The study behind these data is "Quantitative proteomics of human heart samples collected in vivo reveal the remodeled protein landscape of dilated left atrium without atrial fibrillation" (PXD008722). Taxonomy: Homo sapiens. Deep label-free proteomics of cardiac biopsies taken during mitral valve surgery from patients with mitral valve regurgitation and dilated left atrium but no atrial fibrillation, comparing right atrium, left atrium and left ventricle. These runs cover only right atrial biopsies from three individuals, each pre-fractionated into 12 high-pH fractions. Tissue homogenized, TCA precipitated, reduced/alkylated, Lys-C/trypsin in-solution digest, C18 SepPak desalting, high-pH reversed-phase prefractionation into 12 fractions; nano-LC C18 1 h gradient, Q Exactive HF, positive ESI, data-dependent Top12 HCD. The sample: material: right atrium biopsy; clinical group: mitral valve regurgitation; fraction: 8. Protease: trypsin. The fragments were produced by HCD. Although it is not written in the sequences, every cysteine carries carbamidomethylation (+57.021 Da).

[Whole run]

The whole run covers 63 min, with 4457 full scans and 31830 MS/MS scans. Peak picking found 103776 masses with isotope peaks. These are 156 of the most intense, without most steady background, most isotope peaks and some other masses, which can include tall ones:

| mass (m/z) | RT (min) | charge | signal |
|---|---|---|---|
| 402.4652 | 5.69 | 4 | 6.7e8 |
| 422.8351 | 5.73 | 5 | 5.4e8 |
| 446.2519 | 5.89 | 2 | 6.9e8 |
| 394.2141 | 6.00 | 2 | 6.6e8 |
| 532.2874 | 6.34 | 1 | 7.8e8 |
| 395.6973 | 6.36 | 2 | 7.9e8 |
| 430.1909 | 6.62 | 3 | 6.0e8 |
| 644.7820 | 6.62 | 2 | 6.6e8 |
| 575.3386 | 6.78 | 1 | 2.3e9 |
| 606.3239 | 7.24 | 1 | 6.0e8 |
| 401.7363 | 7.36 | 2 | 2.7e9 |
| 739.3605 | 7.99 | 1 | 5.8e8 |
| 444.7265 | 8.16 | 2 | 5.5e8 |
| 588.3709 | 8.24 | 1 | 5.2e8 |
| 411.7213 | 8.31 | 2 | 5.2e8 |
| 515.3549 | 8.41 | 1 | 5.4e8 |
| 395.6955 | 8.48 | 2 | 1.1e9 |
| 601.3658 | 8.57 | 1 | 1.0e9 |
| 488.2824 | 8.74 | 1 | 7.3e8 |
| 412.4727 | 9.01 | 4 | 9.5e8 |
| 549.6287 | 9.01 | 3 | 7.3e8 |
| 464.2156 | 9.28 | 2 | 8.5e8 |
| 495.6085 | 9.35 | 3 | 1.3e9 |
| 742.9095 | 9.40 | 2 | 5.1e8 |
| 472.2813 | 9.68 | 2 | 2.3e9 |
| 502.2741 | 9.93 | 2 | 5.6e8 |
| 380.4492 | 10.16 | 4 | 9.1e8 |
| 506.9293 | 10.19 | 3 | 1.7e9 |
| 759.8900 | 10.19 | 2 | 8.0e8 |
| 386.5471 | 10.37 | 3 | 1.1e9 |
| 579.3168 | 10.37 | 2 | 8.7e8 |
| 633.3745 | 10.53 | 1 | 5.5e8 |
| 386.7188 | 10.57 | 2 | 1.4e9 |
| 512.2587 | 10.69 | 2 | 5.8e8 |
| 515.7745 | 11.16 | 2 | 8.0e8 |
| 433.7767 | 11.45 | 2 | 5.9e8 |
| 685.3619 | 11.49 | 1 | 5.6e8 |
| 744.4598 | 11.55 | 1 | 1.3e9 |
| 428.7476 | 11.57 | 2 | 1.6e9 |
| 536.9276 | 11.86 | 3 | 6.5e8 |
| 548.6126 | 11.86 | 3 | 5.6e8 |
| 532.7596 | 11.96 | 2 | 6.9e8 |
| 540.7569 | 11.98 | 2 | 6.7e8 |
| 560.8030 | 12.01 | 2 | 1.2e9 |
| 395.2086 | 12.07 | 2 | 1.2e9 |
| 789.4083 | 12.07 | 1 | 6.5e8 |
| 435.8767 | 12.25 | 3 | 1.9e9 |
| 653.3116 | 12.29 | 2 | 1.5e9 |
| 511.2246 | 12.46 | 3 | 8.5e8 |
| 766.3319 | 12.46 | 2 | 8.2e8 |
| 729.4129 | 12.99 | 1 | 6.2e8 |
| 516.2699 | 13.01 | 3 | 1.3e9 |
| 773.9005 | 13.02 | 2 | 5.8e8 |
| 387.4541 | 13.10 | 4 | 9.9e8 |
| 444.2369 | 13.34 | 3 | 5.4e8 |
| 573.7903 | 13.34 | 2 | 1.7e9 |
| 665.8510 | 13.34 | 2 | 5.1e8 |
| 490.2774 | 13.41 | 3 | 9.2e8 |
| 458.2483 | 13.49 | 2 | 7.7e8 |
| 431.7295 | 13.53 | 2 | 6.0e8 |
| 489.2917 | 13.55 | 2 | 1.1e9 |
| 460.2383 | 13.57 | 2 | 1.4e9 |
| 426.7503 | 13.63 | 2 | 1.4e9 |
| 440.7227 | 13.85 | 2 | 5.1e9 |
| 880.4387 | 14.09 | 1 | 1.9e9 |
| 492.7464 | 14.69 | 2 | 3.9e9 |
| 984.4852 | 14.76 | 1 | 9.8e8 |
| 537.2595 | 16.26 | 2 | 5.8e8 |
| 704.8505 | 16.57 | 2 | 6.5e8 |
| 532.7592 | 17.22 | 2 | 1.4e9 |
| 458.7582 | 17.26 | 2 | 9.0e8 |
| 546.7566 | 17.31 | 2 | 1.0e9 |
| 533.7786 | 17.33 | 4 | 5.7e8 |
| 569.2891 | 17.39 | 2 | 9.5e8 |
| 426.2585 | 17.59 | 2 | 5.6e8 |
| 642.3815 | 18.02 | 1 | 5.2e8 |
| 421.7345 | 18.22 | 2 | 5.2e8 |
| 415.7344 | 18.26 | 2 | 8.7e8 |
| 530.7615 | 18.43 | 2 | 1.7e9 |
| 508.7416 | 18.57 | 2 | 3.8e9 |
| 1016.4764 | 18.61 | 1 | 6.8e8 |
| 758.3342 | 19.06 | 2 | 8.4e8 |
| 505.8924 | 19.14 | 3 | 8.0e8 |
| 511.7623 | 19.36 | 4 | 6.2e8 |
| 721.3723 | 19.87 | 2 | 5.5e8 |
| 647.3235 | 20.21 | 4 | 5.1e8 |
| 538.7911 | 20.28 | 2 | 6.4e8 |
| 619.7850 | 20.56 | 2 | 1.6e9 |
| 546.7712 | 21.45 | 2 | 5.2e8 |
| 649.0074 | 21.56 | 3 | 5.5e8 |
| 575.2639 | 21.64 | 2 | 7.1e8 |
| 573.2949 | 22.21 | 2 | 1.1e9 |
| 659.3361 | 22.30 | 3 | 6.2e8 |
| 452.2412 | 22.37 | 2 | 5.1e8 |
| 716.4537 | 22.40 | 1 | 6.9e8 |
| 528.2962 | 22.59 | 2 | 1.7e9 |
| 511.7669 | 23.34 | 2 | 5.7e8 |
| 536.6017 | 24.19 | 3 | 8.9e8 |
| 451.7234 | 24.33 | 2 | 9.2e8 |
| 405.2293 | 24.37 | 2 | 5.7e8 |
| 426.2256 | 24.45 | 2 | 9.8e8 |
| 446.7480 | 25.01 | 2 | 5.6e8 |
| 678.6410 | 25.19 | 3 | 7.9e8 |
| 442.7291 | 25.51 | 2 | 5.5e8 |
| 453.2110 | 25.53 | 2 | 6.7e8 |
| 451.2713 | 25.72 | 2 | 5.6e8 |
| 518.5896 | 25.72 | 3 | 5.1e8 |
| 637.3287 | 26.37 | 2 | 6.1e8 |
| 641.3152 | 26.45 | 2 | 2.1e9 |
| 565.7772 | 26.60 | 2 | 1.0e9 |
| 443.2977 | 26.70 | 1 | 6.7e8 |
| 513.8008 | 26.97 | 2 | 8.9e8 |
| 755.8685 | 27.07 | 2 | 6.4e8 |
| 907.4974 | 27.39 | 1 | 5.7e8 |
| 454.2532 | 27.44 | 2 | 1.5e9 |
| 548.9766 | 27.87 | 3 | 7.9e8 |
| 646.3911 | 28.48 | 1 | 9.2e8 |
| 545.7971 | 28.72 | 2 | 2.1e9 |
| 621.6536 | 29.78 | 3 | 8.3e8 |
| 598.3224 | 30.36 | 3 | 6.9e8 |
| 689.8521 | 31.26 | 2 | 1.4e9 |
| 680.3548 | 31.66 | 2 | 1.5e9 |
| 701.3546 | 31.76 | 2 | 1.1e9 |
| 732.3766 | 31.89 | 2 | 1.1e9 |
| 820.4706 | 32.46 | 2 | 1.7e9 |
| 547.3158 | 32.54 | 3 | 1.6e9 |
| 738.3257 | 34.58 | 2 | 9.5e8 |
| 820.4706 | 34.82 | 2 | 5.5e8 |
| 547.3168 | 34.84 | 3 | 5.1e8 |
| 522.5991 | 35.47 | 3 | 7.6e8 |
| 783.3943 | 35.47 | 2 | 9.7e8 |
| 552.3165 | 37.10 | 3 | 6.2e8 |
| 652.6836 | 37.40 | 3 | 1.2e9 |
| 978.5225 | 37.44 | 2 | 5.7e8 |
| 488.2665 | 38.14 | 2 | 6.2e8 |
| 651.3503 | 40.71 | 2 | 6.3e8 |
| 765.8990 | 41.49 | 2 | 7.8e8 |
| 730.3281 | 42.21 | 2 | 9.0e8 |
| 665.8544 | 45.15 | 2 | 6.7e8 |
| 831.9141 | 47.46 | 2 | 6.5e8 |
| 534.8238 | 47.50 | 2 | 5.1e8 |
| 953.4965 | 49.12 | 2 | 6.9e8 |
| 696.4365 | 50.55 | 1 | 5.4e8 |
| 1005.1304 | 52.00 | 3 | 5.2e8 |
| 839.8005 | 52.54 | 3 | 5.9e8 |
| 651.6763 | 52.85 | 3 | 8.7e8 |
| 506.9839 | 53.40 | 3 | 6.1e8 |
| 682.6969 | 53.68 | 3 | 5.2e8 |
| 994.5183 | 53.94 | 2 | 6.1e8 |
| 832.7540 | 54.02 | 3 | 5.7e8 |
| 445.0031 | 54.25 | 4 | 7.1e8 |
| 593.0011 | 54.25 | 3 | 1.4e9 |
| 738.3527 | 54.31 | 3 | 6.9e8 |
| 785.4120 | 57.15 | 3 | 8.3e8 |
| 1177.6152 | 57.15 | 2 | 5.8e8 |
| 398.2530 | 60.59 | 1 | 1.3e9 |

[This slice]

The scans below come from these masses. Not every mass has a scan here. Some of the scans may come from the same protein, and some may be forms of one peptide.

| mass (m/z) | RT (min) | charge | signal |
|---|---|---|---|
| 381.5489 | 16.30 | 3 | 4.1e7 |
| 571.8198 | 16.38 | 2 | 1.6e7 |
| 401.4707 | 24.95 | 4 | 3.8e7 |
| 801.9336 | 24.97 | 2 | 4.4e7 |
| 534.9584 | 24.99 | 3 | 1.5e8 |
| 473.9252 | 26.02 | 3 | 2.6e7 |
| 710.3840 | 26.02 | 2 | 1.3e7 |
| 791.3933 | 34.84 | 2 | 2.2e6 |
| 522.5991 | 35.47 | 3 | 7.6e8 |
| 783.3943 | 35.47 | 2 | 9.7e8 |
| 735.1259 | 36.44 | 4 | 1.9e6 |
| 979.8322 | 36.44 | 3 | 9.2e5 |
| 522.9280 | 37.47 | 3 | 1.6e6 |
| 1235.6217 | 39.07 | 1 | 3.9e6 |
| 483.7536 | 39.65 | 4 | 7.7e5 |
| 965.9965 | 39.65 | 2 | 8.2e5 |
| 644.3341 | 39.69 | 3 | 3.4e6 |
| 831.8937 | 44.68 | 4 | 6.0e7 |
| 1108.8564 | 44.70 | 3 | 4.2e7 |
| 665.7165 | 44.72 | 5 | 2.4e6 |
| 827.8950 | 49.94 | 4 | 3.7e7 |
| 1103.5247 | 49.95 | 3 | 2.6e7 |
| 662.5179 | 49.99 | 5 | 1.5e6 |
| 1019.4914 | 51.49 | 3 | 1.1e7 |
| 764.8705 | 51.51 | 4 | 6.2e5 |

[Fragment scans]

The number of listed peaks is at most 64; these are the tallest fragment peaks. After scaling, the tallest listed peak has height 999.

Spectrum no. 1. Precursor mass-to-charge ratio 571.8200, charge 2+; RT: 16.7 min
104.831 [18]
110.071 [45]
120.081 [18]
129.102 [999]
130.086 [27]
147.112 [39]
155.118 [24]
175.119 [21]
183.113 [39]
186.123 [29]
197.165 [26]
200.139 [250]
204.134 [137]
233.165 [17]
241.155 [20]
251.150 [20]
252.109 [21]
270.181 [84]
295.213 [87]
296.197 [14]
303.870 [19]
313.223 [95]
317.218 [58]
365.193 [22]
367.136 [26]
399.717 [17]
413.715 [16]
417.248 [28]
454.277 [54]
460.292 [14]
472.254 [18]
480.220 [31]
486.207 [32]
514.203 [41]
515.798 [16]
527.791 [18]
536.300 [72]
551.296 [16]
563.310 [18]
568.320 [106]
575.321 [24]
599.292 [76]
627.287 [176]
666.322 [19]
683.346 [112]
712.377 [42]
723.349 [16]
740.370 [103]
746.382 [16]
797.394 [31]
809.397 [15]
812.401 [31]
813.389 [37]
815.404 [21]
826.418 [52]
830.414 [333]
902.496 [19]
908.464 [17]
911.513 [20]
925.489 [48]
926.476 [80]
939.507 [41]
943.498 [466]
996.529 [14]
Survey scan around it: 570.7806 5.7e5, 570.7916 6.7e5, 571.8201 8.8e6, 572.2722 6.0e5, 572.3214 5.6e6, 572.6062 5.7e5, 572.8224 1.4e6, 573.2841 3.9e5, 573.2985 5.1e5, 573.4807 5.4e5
What it could be:
  AKLFDNHLGK - almost certain
Ion assignments: 110.071: H immonium, 120.081: F immonium, 129.102: y(1)-H2O, 130.086: y(1)-NH3, 147.112: y(1), 183.113: b(2)-NH3, 186.123: y(2)-H2O, 200.139: b(2), 204.134: y(2), 251.150: int. HL, 252.109: int. NH, 295.213: b(3)-H2O, 296.197: b(3)-NH3, 313.223: b(3), 317.218: y(3), 365.193: int. NHL, 367.136: int. DNH, 413.715: b(7)++, 454.277: y(4), 460.292: b(4), 472.254: y(8)++, 480.220: int. DNHL, 514.203: int. FDNH, 527.791: y(9)-NH3++, 536.300: y(9)++, 551.296: y(5)-NH3, 563.310: precursor-NH3++, 568.320: y(5), 575.321: b(5), 666.322: y(6)-NH3, 683.346: y(6), 809.397: b(7)-NH3, 812.401: y(7)-H2O, 813.389: y(7)-NH3, 826.418: b(7), 830.414: y(7), 911.513: a(8), 925.489: y(8)-H2O, 926.476: y(8)-NH3, 939.507: b(8), 943.498: y(8), 996.529: b(9)

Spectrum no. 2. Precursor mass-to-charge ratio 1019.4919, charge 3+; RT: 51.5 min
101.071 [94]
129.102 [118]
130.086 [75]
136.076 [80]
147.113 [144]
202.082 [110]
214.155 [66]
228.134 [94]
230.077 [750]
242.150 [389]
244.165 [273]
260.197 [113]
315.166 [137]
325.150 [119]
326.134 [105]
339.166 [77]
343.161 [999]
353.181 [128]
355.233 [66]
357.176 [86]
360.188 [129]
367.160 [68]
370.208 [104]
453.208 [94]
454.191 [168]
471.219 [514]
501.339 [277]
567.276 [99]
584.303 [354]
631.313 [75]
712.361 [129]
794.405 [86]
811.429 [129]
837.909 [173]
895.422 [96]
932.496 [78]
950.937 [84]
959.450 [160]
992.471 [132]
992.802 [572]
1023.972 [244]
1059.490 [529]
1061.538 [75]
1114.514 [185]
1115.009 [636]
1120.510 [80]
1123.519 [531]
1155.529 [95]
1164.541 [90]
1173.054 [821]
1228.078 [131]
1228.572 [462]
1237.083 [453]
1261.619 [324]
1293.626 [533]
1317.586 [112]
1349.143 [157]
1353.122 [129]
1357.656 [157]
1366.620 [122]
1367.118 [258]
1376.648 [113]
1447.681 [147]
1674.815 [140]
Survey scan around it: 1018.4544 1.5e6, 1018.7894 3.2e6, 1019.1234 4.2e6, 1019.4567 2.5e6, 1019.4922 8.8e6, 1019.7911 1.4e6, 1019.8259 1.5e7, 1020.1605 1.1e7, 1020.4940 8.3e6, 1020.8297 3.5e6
What it could be:
  NDLQLQVQAEQDNLADAEERCDQLIK - almost certain
Ion assignments: 101.071: Q immonium, 129.102: y(1)-H2O, 130.086: y(1)-NH3, 147.113: y(1), 202.082: a(2), 214.155: int. LQ-CO, 228.134: int. QV, 230.077: b(2), 242.150: int. LQ, 260.197: y(2), 315.166: a(3), 325.150: b(3)-H2O, 326.134: b(3)-NH3, 343.161: b(3), 355.233: int. LQL, 357.176: int. DLQ, 370.208: int. QLQ, 453.208: b(4)-H2O, 454.191: b(4)-NH3, 471.219: b(4), 501.339: y(4), 567.276: b(5)-NH3, 584.303: b(5), 631.313: y(10)++, 712.361: b(6), 794.405: b(7)-NH3, 811.429: b(7), 837.909: y(14)++, 895.422: y(15)++, 932.496: y(7), 950.937: y(16)-NH3++, 959.450: y(16)++, 1023.972: y(17)++, 1059.490: y(18)++, 1061.538: y(8), 1114.514: y(19)-H2O++, 1115.009: y(19)-NH3++, 1123.519: y(19)++, 1164.541: y(20)-NH3++, 1173.054: y(20)++, 1228.078: y(21)-H2O++, 1228.572: y(21)-NH3++, 1237.083: y(21)++, 1261.619: y(10), 1293.626: y(22)++, 1349.143: y(23)-NH3++, 1357.656: y(23)++, 1376.648: y(11), 1447.681: y(12), 1674.815: y(14)

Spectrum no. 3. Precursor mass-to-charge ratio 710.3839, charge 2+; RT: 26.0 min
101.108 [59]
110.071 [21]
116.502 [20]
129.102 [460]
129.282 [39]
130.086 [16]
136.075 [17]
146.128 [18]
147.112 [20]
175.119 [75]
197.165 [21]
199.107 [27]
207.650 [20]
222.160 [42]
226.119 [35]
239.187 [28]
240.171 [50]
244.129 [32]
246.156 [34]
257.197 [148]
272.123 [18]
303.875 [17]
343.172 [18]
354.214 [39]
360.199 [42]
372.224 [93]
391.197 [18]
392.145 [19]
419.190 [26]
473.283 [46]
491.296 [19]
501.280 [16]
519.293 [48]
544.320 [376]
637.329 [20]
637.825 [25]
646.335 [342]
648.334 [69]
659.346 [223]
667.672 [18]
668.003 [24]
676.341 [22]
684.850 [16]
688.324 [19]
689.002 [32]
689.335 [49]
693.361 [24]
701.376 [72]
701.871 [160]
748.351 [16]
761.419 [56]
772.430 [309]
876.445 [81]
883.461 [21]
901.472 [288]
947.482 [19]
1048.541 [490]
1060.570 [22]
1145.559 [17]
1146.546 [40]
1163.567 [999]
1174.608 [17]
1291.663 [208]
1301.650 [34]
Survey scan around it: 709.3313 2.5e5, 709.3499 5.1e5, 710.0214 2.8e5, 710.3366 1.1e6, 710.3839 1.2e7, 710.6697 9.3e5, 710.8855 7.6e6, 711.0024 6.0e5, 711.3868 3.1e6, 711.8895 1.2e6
What it could be:
  KKDFELN[Deamidated]ALNAR - almost certain
Ion assignments: 101.108: a(1), 175.119: y(1), 239.187: b(2)-H2O, 240.171: b(2)-NH3, 244.129: int. KD, 246.156: y(2), 257.197: b(2), 343.172: y(3)-NH3, 354.214: b(3)-H2O, 360.199: y(3), 372.224: b(3), 391.197: int. KDF, 392.145: int. DFE, 473.283: y(4), 491.296: a(4), 501.280: b(4)-H2O, 519.293: b(4), 544.320: y(5), 637.329: y(11)-H2O++, 637.825: y(11)-NH3++, 646.335: y(11)++, 648.334: b(5), 659.346: y(6), 701.376: precursor-H2O++, 701.871: precursor-NH3++, 761.419: b(6), 772.430: y(7), 876.445: b(7), 883.461: y(8)-H2O, 901.472: y(8), 947.482: b(8), 1048.541: y(9), 1060.570: b(9), 1145.559: y(10)-H2O, 1146.546: y(10)-NH3, 1163.567: y(10), 1174.608: b(10), 1291.663: y(11)

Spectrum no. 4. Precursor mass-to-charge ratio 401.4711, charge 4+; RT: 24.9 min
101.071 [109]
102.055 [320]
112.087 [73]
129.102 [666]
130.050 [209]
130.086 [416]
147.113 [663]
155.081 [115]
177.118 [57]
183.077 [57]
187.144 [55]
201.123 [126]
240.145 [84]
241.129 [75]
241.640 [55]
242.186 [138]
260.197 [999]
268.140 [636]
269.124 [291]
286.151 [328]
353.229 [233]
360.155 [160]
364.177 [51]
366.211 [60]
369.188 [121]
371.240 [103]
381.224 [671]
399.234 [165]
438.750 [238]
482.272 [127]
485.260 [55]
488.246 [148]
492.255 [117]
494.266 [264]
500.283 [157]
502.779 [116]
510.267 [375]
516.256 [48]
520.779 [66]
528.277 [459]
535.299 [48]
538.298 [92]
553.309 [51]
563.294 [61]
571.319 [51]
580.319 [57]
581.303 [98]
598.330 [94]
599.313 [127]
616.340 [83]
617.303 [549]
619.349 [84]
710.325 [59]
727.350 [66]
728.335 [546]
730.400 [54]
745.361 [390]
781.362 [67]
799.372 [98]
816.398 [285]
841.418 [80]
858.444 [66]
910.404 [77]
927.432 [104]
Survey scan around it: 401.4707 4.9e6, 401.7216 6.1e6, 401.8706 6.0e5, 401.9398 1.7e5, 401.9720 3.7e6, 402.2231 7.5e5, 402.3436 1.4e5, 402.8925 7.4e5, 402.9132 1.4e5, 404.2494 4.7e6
What it could be:
  ERLEAQTRPFDLK - almost certain
Ion assignments: 101.071: Q immonium, 102.055: a(1), 112.087: R-NH3 immonium, 129.102: y(1)-H2O, 130.086: y(1)-NH3, 147.113: y(1), 242.186: y(2)-H2O, 260.197: y(2), 268.140: b(2)-H2O, 269.124: b(2)-NH3, 286.151: b(2), 360.155: int. PFD, 371.240: a(3), 381.224: b(3)-H2O, 399.234: b(3), 438.750: y(7)++, 494.266: y(8)-NH3++, 500.283: a(4), 502.779: y(8)++, 510.267: b(4)-H2O, 516.256: int. RPFD, 528.277: b(4), 538.298: y(9)++, 571.319: a(5), 581.303: b(5)-H2O, 599.313: b(5), 619.349: y(5)

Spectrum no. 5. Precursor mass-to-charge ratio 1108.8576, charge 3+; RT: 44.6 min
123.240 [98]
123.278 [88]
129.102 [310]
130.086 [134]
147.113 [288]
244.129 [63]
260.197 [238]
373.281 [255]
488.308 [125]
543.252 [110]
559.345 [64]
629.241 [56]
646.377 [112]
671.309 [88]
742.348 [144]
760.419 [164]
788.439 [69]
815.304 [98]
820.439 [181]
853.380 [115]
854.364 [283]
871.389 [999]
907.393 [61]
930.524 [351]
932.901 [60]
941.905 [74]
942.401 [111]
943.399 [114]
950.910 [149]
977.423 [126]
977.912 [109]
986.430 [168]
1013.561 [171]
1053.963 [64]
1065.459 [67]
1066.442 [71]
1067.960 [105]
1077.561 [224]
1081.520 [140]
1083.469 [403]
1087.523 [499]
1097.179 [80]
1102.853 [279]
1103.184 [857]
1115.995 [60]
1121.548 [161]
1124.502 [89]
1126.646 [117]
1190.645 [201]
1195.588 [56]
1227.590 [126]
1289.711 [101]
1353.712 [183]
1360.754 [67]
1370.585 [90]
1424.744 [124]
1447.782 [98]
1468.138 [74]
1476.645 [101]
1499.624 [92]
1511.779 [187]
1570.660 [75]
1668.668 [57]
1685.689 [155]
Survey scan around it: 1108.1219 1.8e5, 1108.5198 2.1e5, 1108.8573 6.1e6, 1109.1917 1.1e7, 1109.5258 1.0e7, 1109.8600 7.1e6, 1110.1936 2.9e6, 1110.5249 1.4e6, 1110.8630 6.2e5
What it could be:
  QREEQAEPDGTEEADKSAYLM[Oxidation]GLNSADLLK - almost certain
Ion assignments: 129.102: y(1)-H2O, 130.086: y(1)-NH3, 147.113: y(1), 244.129: int. DK, 260.197: y(2), 373.281: y(3), 488.308: y(4), 543.252: b(4), 559.345: y(5), 629.241: int. PDGTEE, 646.377: y(6), 671.309: b(5), 742.348: b(6), 760.419: y(7), 788.439: y(15)-CH4SO++, 820.439: y(15)++, 853.380: b(7)-H2O, 854.364: b(7)-NH3, 871.389: b(7), 907.393: b(16)++, 930.524: y(9), 941.905: b(17)-H2O++, 942.401: b(17)-NH3++, 950.910: b(17)++, 977.423: b(18)-H2O++, 977.912: b(18)-NH3++, 986.430: b(18)++, 1013.561: y(10)-CH4SO, 1065.459: b(9)-H2O, 1066.442: b(9)-NH3, 1067.960: b(19)++, 1077.561: y(10), 1083.469: b(9), 1087.523: precursor-CH4SO+++, 1102.853: precursor-H2O+++, 1103.184: precursor-NH3+++, 1115.995: b(20)-NH3++, 1121.548: y(21)++, 1124.502: b(20)++, 1126.646: y(11)-CH4SO, 1190.645: y(11), 1195.588: y(23)-CH4SO++, 1227.590: y(23)++, 1289.711: y(12)-CH4SO, 1353.712: y(12), 1360.754: y(13)-CH4SO, 1370.585: b(12), 1424.744: y(13), 1447.782: y(14)-CH4SO, 1468.138: b(27)-NH3++, 1476.645: b(27)++, 1499.624: b(13), 1511.779: y(14), 1570.660: b(14), 1668.668: b(15)-NH3, 1685.689: b(15)

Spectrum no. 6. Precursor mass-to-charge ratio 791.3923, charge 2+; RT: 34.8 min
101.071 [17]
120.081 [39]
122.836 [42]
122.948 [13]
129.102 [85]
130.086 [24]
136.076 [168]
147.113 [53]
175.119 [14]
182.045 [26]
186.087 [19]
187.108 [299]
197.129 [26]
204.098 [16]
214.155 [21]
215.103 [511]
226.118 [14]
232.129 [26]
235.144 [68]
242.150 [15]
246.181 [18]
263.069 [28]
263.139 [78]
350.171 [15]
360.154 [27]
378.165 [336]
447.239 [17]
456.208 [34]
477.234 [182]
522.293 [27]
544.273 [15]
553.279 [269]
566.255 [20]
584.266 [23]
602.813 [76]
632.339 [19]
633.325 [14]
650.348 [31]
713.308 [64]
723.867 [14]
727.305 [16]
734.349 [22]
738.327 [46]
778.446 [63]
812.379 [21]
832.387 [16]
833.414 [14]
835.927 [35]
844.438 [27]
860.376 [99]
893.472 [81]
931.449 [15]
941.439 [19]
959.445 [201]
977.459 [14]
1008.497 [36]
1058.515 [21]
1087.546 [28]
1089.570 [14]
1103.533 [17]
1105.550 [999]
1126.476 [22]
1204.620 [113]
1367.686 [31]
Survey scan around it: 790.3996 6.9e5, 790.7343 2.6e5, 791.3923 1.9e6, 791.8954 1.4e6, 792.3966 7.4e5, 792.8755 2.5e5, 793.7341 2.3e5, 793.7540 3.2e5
What it could be: unidentified

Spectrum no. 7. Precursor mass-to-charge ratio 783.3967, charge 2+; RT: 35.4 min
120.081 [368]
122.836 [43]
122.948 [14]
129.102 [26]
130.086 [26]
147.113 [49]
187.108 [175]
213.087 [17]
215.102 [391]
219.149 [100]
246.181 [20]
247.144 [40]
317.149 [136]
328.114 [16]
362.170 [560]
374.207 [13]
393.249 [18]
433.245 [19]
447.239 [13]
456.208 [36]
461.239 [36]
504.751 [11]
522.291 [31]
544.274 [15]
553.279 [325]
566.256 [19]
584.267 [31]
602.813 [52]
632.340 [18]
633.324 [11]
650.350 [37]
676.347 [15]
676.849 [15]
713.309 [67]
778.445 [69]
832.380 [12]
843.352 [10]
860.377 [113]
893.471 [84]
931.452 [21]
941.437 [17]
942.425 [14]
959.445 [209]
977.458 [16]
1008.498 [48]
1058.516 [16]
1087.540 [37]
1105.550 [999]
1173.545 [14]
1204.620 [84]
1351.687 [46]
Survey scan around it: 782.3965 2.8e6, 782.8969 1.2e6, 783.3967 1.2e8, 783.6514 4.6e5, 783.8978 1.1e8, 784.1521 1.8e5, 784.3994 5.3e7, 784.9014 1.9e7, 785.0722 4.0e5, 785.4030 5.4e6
What it could be:
  DVFVPDDKQEFVK - almost certain
Ion assignments: 120.081: F immonium, 129.102: y(1)-H2O, 130.086: y(1)-NH3, 147.113: y(1), 187.108: a(2), 213.087: int. PD, 215.102: b(2), 219.149: int. VF-CO, 246.181: y(2), 247.144: int. VF, 328.114: int. PDD, 362.170: b(3), 393.249: y(3), 433.245: a(4), 447.239: y(7)++, 456.208: int. PDDK, 461.239: b(4), 504.751: y(8)++, 522.291: y(4), 544.274: y(9)-H2O++, 553.279: y(9)++, 584.267: int. PDDKQ, 602.813: y(10)++, 632.340: y(5)-H2O, 633.324: y(5)-NH3, 650.350: y(5), 676.347: y(11)++, 676.849: y(11)++ iso1, 713.309: int. PDDKQE, 778.445: y(6), 893.471: y(7), 1008.498: y(8), 1087.540: y(9)-H2O, 1105.550: y(9), 1173.545: b(10), 1204.620: y(10), 1351.687: y(11)

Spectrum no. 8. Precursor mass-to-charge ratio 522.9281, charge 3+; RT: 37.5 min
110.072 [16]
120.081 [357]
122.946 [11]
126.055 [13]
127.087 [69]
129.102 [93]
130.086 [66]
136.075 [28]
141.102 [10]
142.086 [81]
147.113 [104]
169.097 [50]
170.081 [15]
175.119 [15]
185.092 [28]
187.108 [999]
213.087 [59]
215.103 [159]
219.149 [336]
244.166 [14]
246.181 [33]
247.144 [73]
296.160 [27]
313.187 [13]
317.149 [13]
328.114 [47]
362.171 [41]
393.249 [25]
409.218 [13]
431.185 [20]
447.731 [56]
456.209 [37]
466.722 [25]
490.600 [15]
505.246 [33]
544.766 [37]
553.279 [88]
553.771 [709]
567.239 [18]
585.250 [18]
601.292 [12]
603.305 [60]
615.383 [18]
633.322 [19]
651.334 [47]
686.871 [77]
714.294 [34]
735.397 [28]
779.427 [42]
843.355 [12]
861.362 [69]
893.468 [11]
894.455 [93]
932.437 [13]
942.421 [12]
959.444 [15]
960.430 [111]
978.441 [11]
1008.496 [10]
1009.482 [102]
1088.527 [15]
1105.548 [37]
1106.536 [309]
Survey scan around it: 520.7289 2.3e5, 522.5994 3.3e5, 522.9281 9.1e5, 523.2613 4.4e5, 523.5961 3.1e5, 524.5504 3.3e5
Against scan 7, the neutral mass is about 0.98 Da heavier. The peaks in common include scan 7's b(2), b(3), y(1), y(2) and y(3). Moved by the same mass, divided by the ion's charge: that scan's y(5) to 651.334, y(6) to 779.427, y(7) to 894.455, y(7)++ to 447.731, y(8) to 1009.482.
What it could be:
  DVFVPDDKQ[Deamidated]EFVK - almost certain
Ion assignments: 120.081: F immonium, 129.102: y(1)-H2O, 130.086: y(1)-NH3, 147.113: y(1), 185.092: int. PD-CO, 187.108: a(2), 213.087: int. PD, 215.103: b(2), 219.149: int. VF-CO, 246.181: y(2), 247.144: int. VF, 328.114: int. PDD, 362.171: b(3), 393.249: y(3), 447.731: y(7)++, 456.209: int. PDDK, 505.246: y(8)++, 544.766: y(9)-H2O++, 553.771: y(9)++, 585.250: int. PDDKQ[Deamidated], 603.305: y(10)++, 633.322: y(5)-H2O, 651.334: y(5), 714.294: int. PDDKQ[Deamidated]E, 779.427: y(6), 894.455: y(7), 1009.482: y(8), 1088.527: y(9)-H2O, 1106.536: y(9)

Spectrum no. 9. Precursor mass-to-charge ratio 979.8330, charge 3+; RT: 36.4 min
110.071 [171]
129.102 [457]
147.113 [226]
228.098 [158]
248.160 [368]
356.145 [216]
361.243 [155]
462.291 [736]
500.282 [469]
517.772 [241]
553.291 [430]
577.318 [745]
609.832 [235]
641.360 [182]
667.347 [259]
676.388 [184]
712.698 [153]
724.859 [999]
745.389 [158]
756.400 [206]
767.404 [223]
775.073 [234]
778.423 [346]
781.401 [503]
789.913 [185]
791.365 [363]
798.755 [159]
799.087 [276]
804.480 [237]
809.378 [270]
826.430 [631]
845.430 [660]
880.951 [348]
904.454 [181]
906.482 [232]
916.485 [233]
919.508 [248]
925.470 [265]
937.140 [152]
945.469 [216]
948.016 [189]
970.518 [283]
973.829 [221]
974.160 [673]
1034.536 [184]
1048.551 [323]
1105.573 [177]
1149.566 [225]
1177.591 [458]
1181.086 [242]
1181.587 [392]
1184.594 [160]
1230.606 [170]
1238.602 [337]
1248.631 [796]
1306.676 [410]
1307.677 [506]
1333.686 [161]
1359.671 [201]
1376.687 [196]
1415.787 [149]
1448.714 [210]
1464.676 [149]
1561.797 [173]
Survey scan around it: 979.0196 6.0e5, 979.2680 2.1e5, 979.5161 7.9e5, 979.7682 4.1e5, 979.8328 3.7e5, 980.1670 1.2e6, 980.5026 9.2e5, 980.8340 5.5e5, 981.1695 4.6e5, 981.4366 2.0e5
What it could be:
  KALQEAHQQALDDLQAEEDKVN[Deamidated]TLTK - almost certain
Ion assignments: 110.071: H immonium, 129.102: y(1)-H2O, 147.113: y(1), 248.160: y(2), 361.243: y(3), 462.291: y(4), 517.772: b(9)++, 553.291: b(10)++, 577.318: y(5), 609.832: b(11)++, 641.360: b(6), 667.347: b(12)++, 676.388: y(6), 724.859: b(13)++, 745.389: y(13)++, 778.423: b(7), 781.401: b(14)++, 804.480: y(7), 845.430: b(15)++, 880.951: b(16)++, 906.482: b(8), 919.508: y(8), 945.469: b(17)++, 973.829: precursor-H2O+++, 974.160: precursor-NH3+++, 1034.536: b(9), 1048.551: y(9), 1105.573: b(10), 1177.591: y(10), 1181.086: b(21)++, 1181.587: b(21)++ iso1, 1184.594: y(21)++, 1238.602: b(22)++, 1248.631: y(11), 1333.686: b(12), 1359.671: y(12)-NH3, 1376.687: y(12), 1448.714: b(13), 1561.797: b(14)

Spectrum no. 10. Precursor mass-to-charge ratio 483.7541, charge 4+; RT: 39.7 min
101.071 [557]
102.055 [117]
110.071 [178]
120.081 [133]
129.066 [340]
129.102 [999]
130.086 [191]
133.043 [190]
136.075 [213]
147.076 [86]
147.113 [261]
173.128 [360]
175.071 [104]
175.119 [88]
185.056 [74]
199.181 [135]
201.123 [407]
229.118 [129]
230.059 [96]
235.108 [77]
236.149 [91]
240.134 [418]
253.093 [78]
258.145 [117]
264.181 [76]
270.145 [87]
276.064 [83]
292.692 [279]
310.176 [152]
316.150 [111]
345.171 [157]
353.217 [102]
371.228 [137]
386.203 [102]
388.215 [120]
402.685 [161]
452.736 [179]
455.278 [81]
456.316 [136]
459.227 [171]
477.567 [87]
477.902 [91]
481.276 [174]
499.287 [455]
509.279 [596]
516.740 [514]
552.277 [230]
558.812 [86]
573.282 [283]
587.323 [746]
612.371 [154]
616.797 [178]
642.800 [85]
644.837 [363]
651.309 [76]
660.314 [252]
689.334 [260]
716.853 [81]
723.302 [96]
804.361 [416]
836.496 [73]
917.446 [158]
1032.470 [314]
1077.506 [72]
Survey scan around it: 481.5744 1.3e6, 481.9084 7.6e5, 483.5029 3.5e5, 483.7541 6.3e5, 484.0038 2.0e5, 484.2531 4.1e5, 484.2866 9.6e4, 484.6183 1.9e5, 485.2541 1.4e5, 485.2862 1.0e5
What it could be:
  GAEKLLSSLDIDHNQYK via the M+1 peak - almost certain
Ion assignments: 101.071: a(2), 102.055: E immonium, 110.071: H immonium, 129.066: b(2), 129.102: y(1)-H2O, 130.086: y(1)-NH3, 136.075: Y immonium, 147.076: y(2)-NH3++, 147.113: y(1), 173.128: int. LS-CO, 175.071: int. SS, 201.123: int. LS, 229.118: int. LD, 240.134: int. EK-H2O, 253.093: int. DH, 258.145: int. EK, 310.176: y(2), 316.150: int. SLD, 345.171: y(5)++, 353.217: int. EKL-H2O, 371.228: int. EKL, 386.203: b(4), 402.685: y(6)++, 459.227: y(7)++, 481.276: b(5)-H2O, 499.287: b(5), 516.740: y(8)++, 552.277: y(4), 573.282: y(9)++, 612.371: b(6), 616.797: y(10)++, 651.309: y(11)-H2O++, 660.314: y(11)++, 689.334: y(5), 716.853: y(12)++, 804.361: y(6), 917.446: y(7), 1032.470: y(8)

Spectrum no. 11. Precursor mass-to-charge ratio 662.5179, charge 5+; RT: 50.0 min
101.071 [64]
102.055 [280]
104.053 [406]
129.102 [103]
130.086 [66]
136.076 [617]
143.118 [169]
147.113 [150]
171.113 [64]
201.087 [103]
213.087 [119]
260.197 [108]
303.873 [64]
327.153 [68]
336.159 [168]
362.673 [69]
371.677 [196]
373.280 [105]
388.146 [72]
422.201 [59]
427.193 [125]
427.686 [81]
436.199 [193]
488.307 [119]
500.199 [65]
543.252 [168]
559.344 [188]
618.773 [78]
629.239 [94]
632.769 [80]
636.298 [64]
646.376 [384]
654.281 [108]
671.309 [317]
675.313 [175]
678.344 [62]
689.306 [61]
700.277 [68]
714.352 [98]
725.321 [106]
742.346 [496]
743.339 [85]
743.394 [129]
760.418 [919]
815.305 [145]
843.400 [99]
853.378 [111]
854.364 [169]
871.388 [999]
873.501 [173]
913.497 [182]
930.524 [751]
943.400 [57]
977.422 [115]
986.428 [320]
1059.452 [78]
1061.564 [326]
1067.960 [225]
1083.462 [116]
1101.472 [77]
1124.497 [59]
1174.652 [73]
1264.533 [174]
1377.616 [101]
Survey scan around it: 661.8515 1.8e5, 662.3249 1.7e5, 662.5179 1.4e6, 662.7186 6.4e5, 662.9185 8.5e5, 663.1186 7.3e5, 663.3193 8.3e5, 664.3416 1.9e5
Compared with scan 5, this peptide measures about 16.00 Da lighter. Shared peaks include scan 5's y(1), y(2), y(3), y(4), y(5), y(6), y(7) and y(9). Shifted by that mass: that scan's y(10) to 1061.564, y(11) to 1174.652.
What it could be:
  QREEQAEPDGTEEADKSAYLMGLNSADLLK - almost certain
Ion assignments: 101.071: a(1), 102.055: E immonium, 104.053: M immonium, 129.102: y(1)-H2O, 130.086: y(1)-NH3, 136.076: Y immonium, 143.118: int. GL-CO, 147.113: y(1), 171.113: int. GL, 201.087: int. AE, 213.087: int. PD, 260.197: y(2), 327.153: b(5)-H2O++, 336.159: b(5)++, 362.673: b(6)-H2O++, 371.677: b(6)++, 373.280: y(3), 388.146: int. NSAD, 427.193: b(7)-H2O++, 427.686: b(7)-NH3++, 436.199: b(7)++, 488.307: y(4), 500.199: int. PDGTE, 543.252: b(4), 559.344: y(5), 629.239: int. PDGTEE, 646.376: y(6), 654.281: b(5)-NH3, 671.309: b(5), 714.352: a(6), 725.321: b(6)-NH3, 742.346: b(6), 743.394: y(7)-NH3, 760.418: y(7), 843.400: a(7), 853.378: b(7)-H2O, 854.364: b(7)-NH3, 871.388: b(7), 873.501: y(8), 913.497: y(9)-NH3, 930.524: y(9), 977.422: b(18)-H2O++, 986.428: b(18)++, 1059.452: b(19)-NH3++, 1061.564: y(10), 1067.960: b(19)++, 1083.462: b(9), 1124.497: b(20)++, 1174.652: y(11)

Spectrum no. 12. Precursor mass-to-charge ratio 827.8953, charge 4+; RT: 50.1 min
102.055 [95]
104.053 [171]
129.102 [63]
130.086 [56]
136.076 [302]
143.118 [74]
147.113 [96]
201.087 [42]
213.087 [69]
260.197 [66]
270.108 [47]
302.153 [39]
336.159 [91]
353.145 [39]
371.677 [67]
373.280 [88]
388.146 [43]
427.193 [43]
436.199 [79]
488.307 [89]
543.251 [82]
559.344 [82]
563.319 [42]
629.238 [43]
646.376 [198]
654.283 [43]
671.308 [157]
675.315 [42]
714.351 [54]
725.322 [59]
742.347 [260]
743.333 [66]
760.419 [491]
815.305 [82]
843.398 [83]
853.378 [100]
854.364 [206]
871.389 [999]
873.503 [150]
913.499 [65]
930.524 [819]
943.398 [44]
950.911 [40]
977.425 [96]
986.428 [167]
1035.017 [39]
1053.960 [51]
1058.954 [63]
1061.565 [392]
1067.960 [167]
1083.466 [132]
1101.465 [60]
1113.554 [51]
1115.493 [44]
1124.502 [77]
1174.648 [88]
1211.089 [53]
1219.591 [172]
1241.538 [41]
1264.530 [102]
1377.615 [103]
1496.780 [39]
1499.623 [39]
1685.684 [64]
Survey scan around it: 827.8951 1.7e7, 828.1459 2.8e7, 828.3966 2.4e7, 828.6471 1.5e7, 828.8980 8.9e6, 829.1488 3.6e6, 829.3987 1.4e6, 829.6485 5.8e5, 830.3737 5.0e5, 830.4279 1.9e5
Same neutral mass as scan 11, at another charge and at about the same time. The peaks in common include that scan's y(4), y(5), y(6), y(7), y(8), y(9), y(10) and y(11).
What it could be:
  QREEQAEPDGTEEADKSAYLMGLNSADLLK - almost certain
Ion assignments: 102.055: E immonium, 104.053: M immonium, 129.102: y(1)-H2O, 130.086: y(1)-NH3, 136.076: Y immonium, 147.113: y(1), 201.087: int. AE, 213.087: int. PD, 260.197: y(2), 270.108: int. PDG, 302.153: int. LMG, 336.159: b(5)++, 371.677: b(6)++, 373.280: y(3), 388.146: int. NSAD, 427.193: b(7)-H2O++, 436.199: b(7)++, 488.307: y(4), 543.251: b(4), 559.344: y(5), 629.238: int. PDGTEE, 646.376: y(6), 654.283: b(5)-NH3, 671.308: b(5), 714.351: a(6), 725.322: b(6)-NH3, 742.347: b(6), 760.419: y(7), 843.398: a(7), 853.378: b(7)-H2O, 854.364: b(7)-NH3, 871.389: b(7), 873.503: y(8), 913.499: y(9)-NH3, 930.524: y(9), 950.911: b(17)++, 977.425: b(18)-H2O++, 986.428: b(18)++, 1058.954: b(19)-H2O++, 1061.565: y(10), 1067.960: b(19)++, 1083.466: b(9), 1113.554: y(21)++, 1115.493: b(20)-H2O++, 1124.502: b(20)++, 1174.648: y(11), 1219.591: y(23)++, 1241.538: b(11), 1499.623: b(13), 1685.684: b(15)

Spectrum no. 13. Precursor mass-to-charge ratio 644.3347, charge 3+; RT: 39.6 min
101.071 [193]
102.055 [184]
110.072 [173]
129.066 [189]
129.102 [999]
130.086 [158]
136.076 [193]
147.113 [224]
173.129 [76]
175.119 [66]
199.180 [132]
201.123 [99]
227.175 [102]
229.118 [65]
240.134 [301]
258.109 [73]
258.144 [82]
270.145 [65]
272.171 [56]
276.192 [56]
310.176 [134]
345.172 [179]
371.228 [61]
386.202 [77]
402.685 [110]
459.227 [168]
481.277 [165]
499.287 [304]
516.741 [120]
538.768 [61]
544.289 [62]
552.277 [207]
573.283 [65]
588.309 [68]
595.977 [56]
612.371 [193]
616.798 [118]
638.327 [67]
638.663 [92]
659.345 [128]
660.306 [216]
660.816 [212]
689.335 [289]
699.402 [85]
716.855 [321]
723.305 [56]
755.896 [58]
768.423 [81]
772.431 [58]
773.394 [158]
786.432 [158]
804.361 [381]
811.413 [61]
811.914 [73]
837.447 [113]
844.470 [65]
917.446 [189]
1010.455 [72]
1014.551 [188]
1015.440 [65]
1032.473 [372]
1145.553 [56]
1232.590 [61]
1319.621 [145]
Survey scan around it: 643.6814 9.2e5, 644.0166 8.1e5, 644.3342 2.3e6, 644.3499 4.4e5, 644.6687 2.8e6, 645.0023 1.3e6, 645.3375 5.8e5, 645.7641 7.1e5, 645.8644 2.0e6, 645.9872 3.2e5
What it could be:
  GAEKLLSSLDIDHNQYK - almost certain
Ion assignments: 101.071: a(2), 102.055: E immonium, 110.072: H immonium, 129.066: b(2), 129.102: y(1)-H2O, 130.086: y(1)-NH3, 136.076: Y immonium, 147.113: y(1), 173.129: int. LS-CO, 199.180: int. LL-CO, 201.123: int. LS, 227.175: int. LL, 229.118: int. LD, 240.134: int. EK-H2O, 258.109: b(3), 258.144: int. EK, 310.176: y(2), 345.172: y(5)++, 371.228: int. EKL, 386.202: b(4), 402.685: y(6)++, 459.227: y(7)++, 481.277: b(5)-H2O, 499.287: b(5), 516.741: y(8)++, 552.277: y(4), 573.283: y(9)++, 612.371: b(6), 616.798: y(10)++, 638.327: precursor-H2O+++, 638.663: precursor-NH3+++, 689.335: y(5), 699.402: b(7), 716.855: y(12)++, 768.423: b(8)-H2O, 773.394: y(13)++, 786.432: b(8), 804.361: y(6), 811.413: b(15)++, 811.914: b(15)++ iso1, 837.447: y(14)++, 917.446: y(7), 1014.551: b(10), 1015.440: y(8)-NH3, 1032.473: y(8), 1145.553: y(9), 1232.590: y(10), 1319.621: y(11)

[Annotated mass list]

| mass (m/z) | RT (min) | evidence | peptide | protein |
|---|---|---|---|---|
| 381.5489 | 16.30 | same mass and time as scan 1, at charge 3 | AKLFDNHLGK | MYH7 |
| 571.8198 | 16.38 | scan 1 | AKLFDNHLGK | MYH7 |
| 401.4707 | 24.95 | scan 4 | ERLEAQTRPFDLK | MYH7 |
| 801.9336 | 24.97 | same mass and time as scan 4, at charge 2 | ERLEAQTRPFDLK | MYH7 |
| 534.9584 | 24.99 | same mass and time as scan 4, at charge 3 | ERLEAQTRPFDLK | MYH7 |
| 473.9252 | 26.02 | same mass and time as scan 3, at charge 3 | KKDFELN[Deamidated]ALNAR | MYH7 |
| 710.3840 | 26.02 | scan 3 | KKDFELN[Deamidated]ALNAR | MYH7 |
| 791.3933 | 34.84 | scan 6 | unlabelled | - |
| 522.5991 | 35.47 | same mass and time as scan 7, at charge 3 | DVFVPDDKQEFVK | MYH7 |
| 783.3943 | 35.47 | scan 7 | DVFVPDDKQEFVK | MYH7 |
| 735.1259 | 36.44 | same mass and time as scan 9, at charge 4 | KALQEAHQQALDDLQAEEDKVN[Deamidated]TLTK | MYH7 |
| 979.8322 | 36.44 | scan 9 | KALQEAHQQALDDLQAEEDKVN[Deamidated]TLTK | MYH7 |
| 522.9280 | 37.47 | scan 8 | DVFVPDDKQ[Deamidated]EFVK | MYH7 |
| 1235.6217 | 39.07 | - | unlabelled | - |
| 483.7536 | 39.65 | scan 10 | GAEKLLSSLDIDHNQYK via the M+1 peak | MYH7 |
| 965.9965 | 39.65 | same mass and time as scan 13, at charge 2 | GAEKLLSSLDIDHNQYK | MYH7 |
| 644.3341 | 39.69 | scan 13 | GAEKLLSSLDIDHNQYK | MYH7 |
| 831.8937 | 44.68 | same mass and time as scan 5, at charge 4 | QREEQAEPDGTEEADKSAYLM[Oxidation]GLNSADLLK | MYH7 |
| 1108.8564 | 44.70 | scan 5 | QREEQAEPDGTEEADKSAYLM[Oxidation]GLNSADLLK | MYH7 |
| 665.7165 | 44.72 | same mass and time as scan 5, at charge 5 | QREEQAEPDGTEEADKSAYLM[Oxidation]GLNSADLLK | MYH7 |
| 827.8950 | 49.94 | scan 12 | QREEQAEPDGTEEADKSAYLMGLNSADLLK | MYH7 |
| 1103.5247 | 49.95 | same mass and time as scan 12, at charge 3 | QREEQAEPDGTEEADKSAYLMGLNSADLLK | MYH7 |
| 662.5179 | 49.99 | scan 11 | QREEQAEPDGTEEADKSAYLMGLNSADLLK | MYH7 |
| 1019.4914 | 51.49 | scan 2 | NDLQLQVQAEQDNLADAEERCDQLIK | MYH7 |
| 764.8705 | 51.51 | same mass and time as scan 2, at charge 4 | NDLQLQVQAEQDNLADAEERCDQLIK | MYH7 |

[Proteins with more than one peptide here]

- Scans 1, 2, 3, 4, 5, 7, 8, 9, 10, 11, 12 and 13: 8 peptides of Myosin-7 (MYH7, P12883). These scans cover residues 22-34, 36-48, 368-397, 550-559, 741-757, 885-910, 997-1022 and 1082-1093 of its 1935 residues.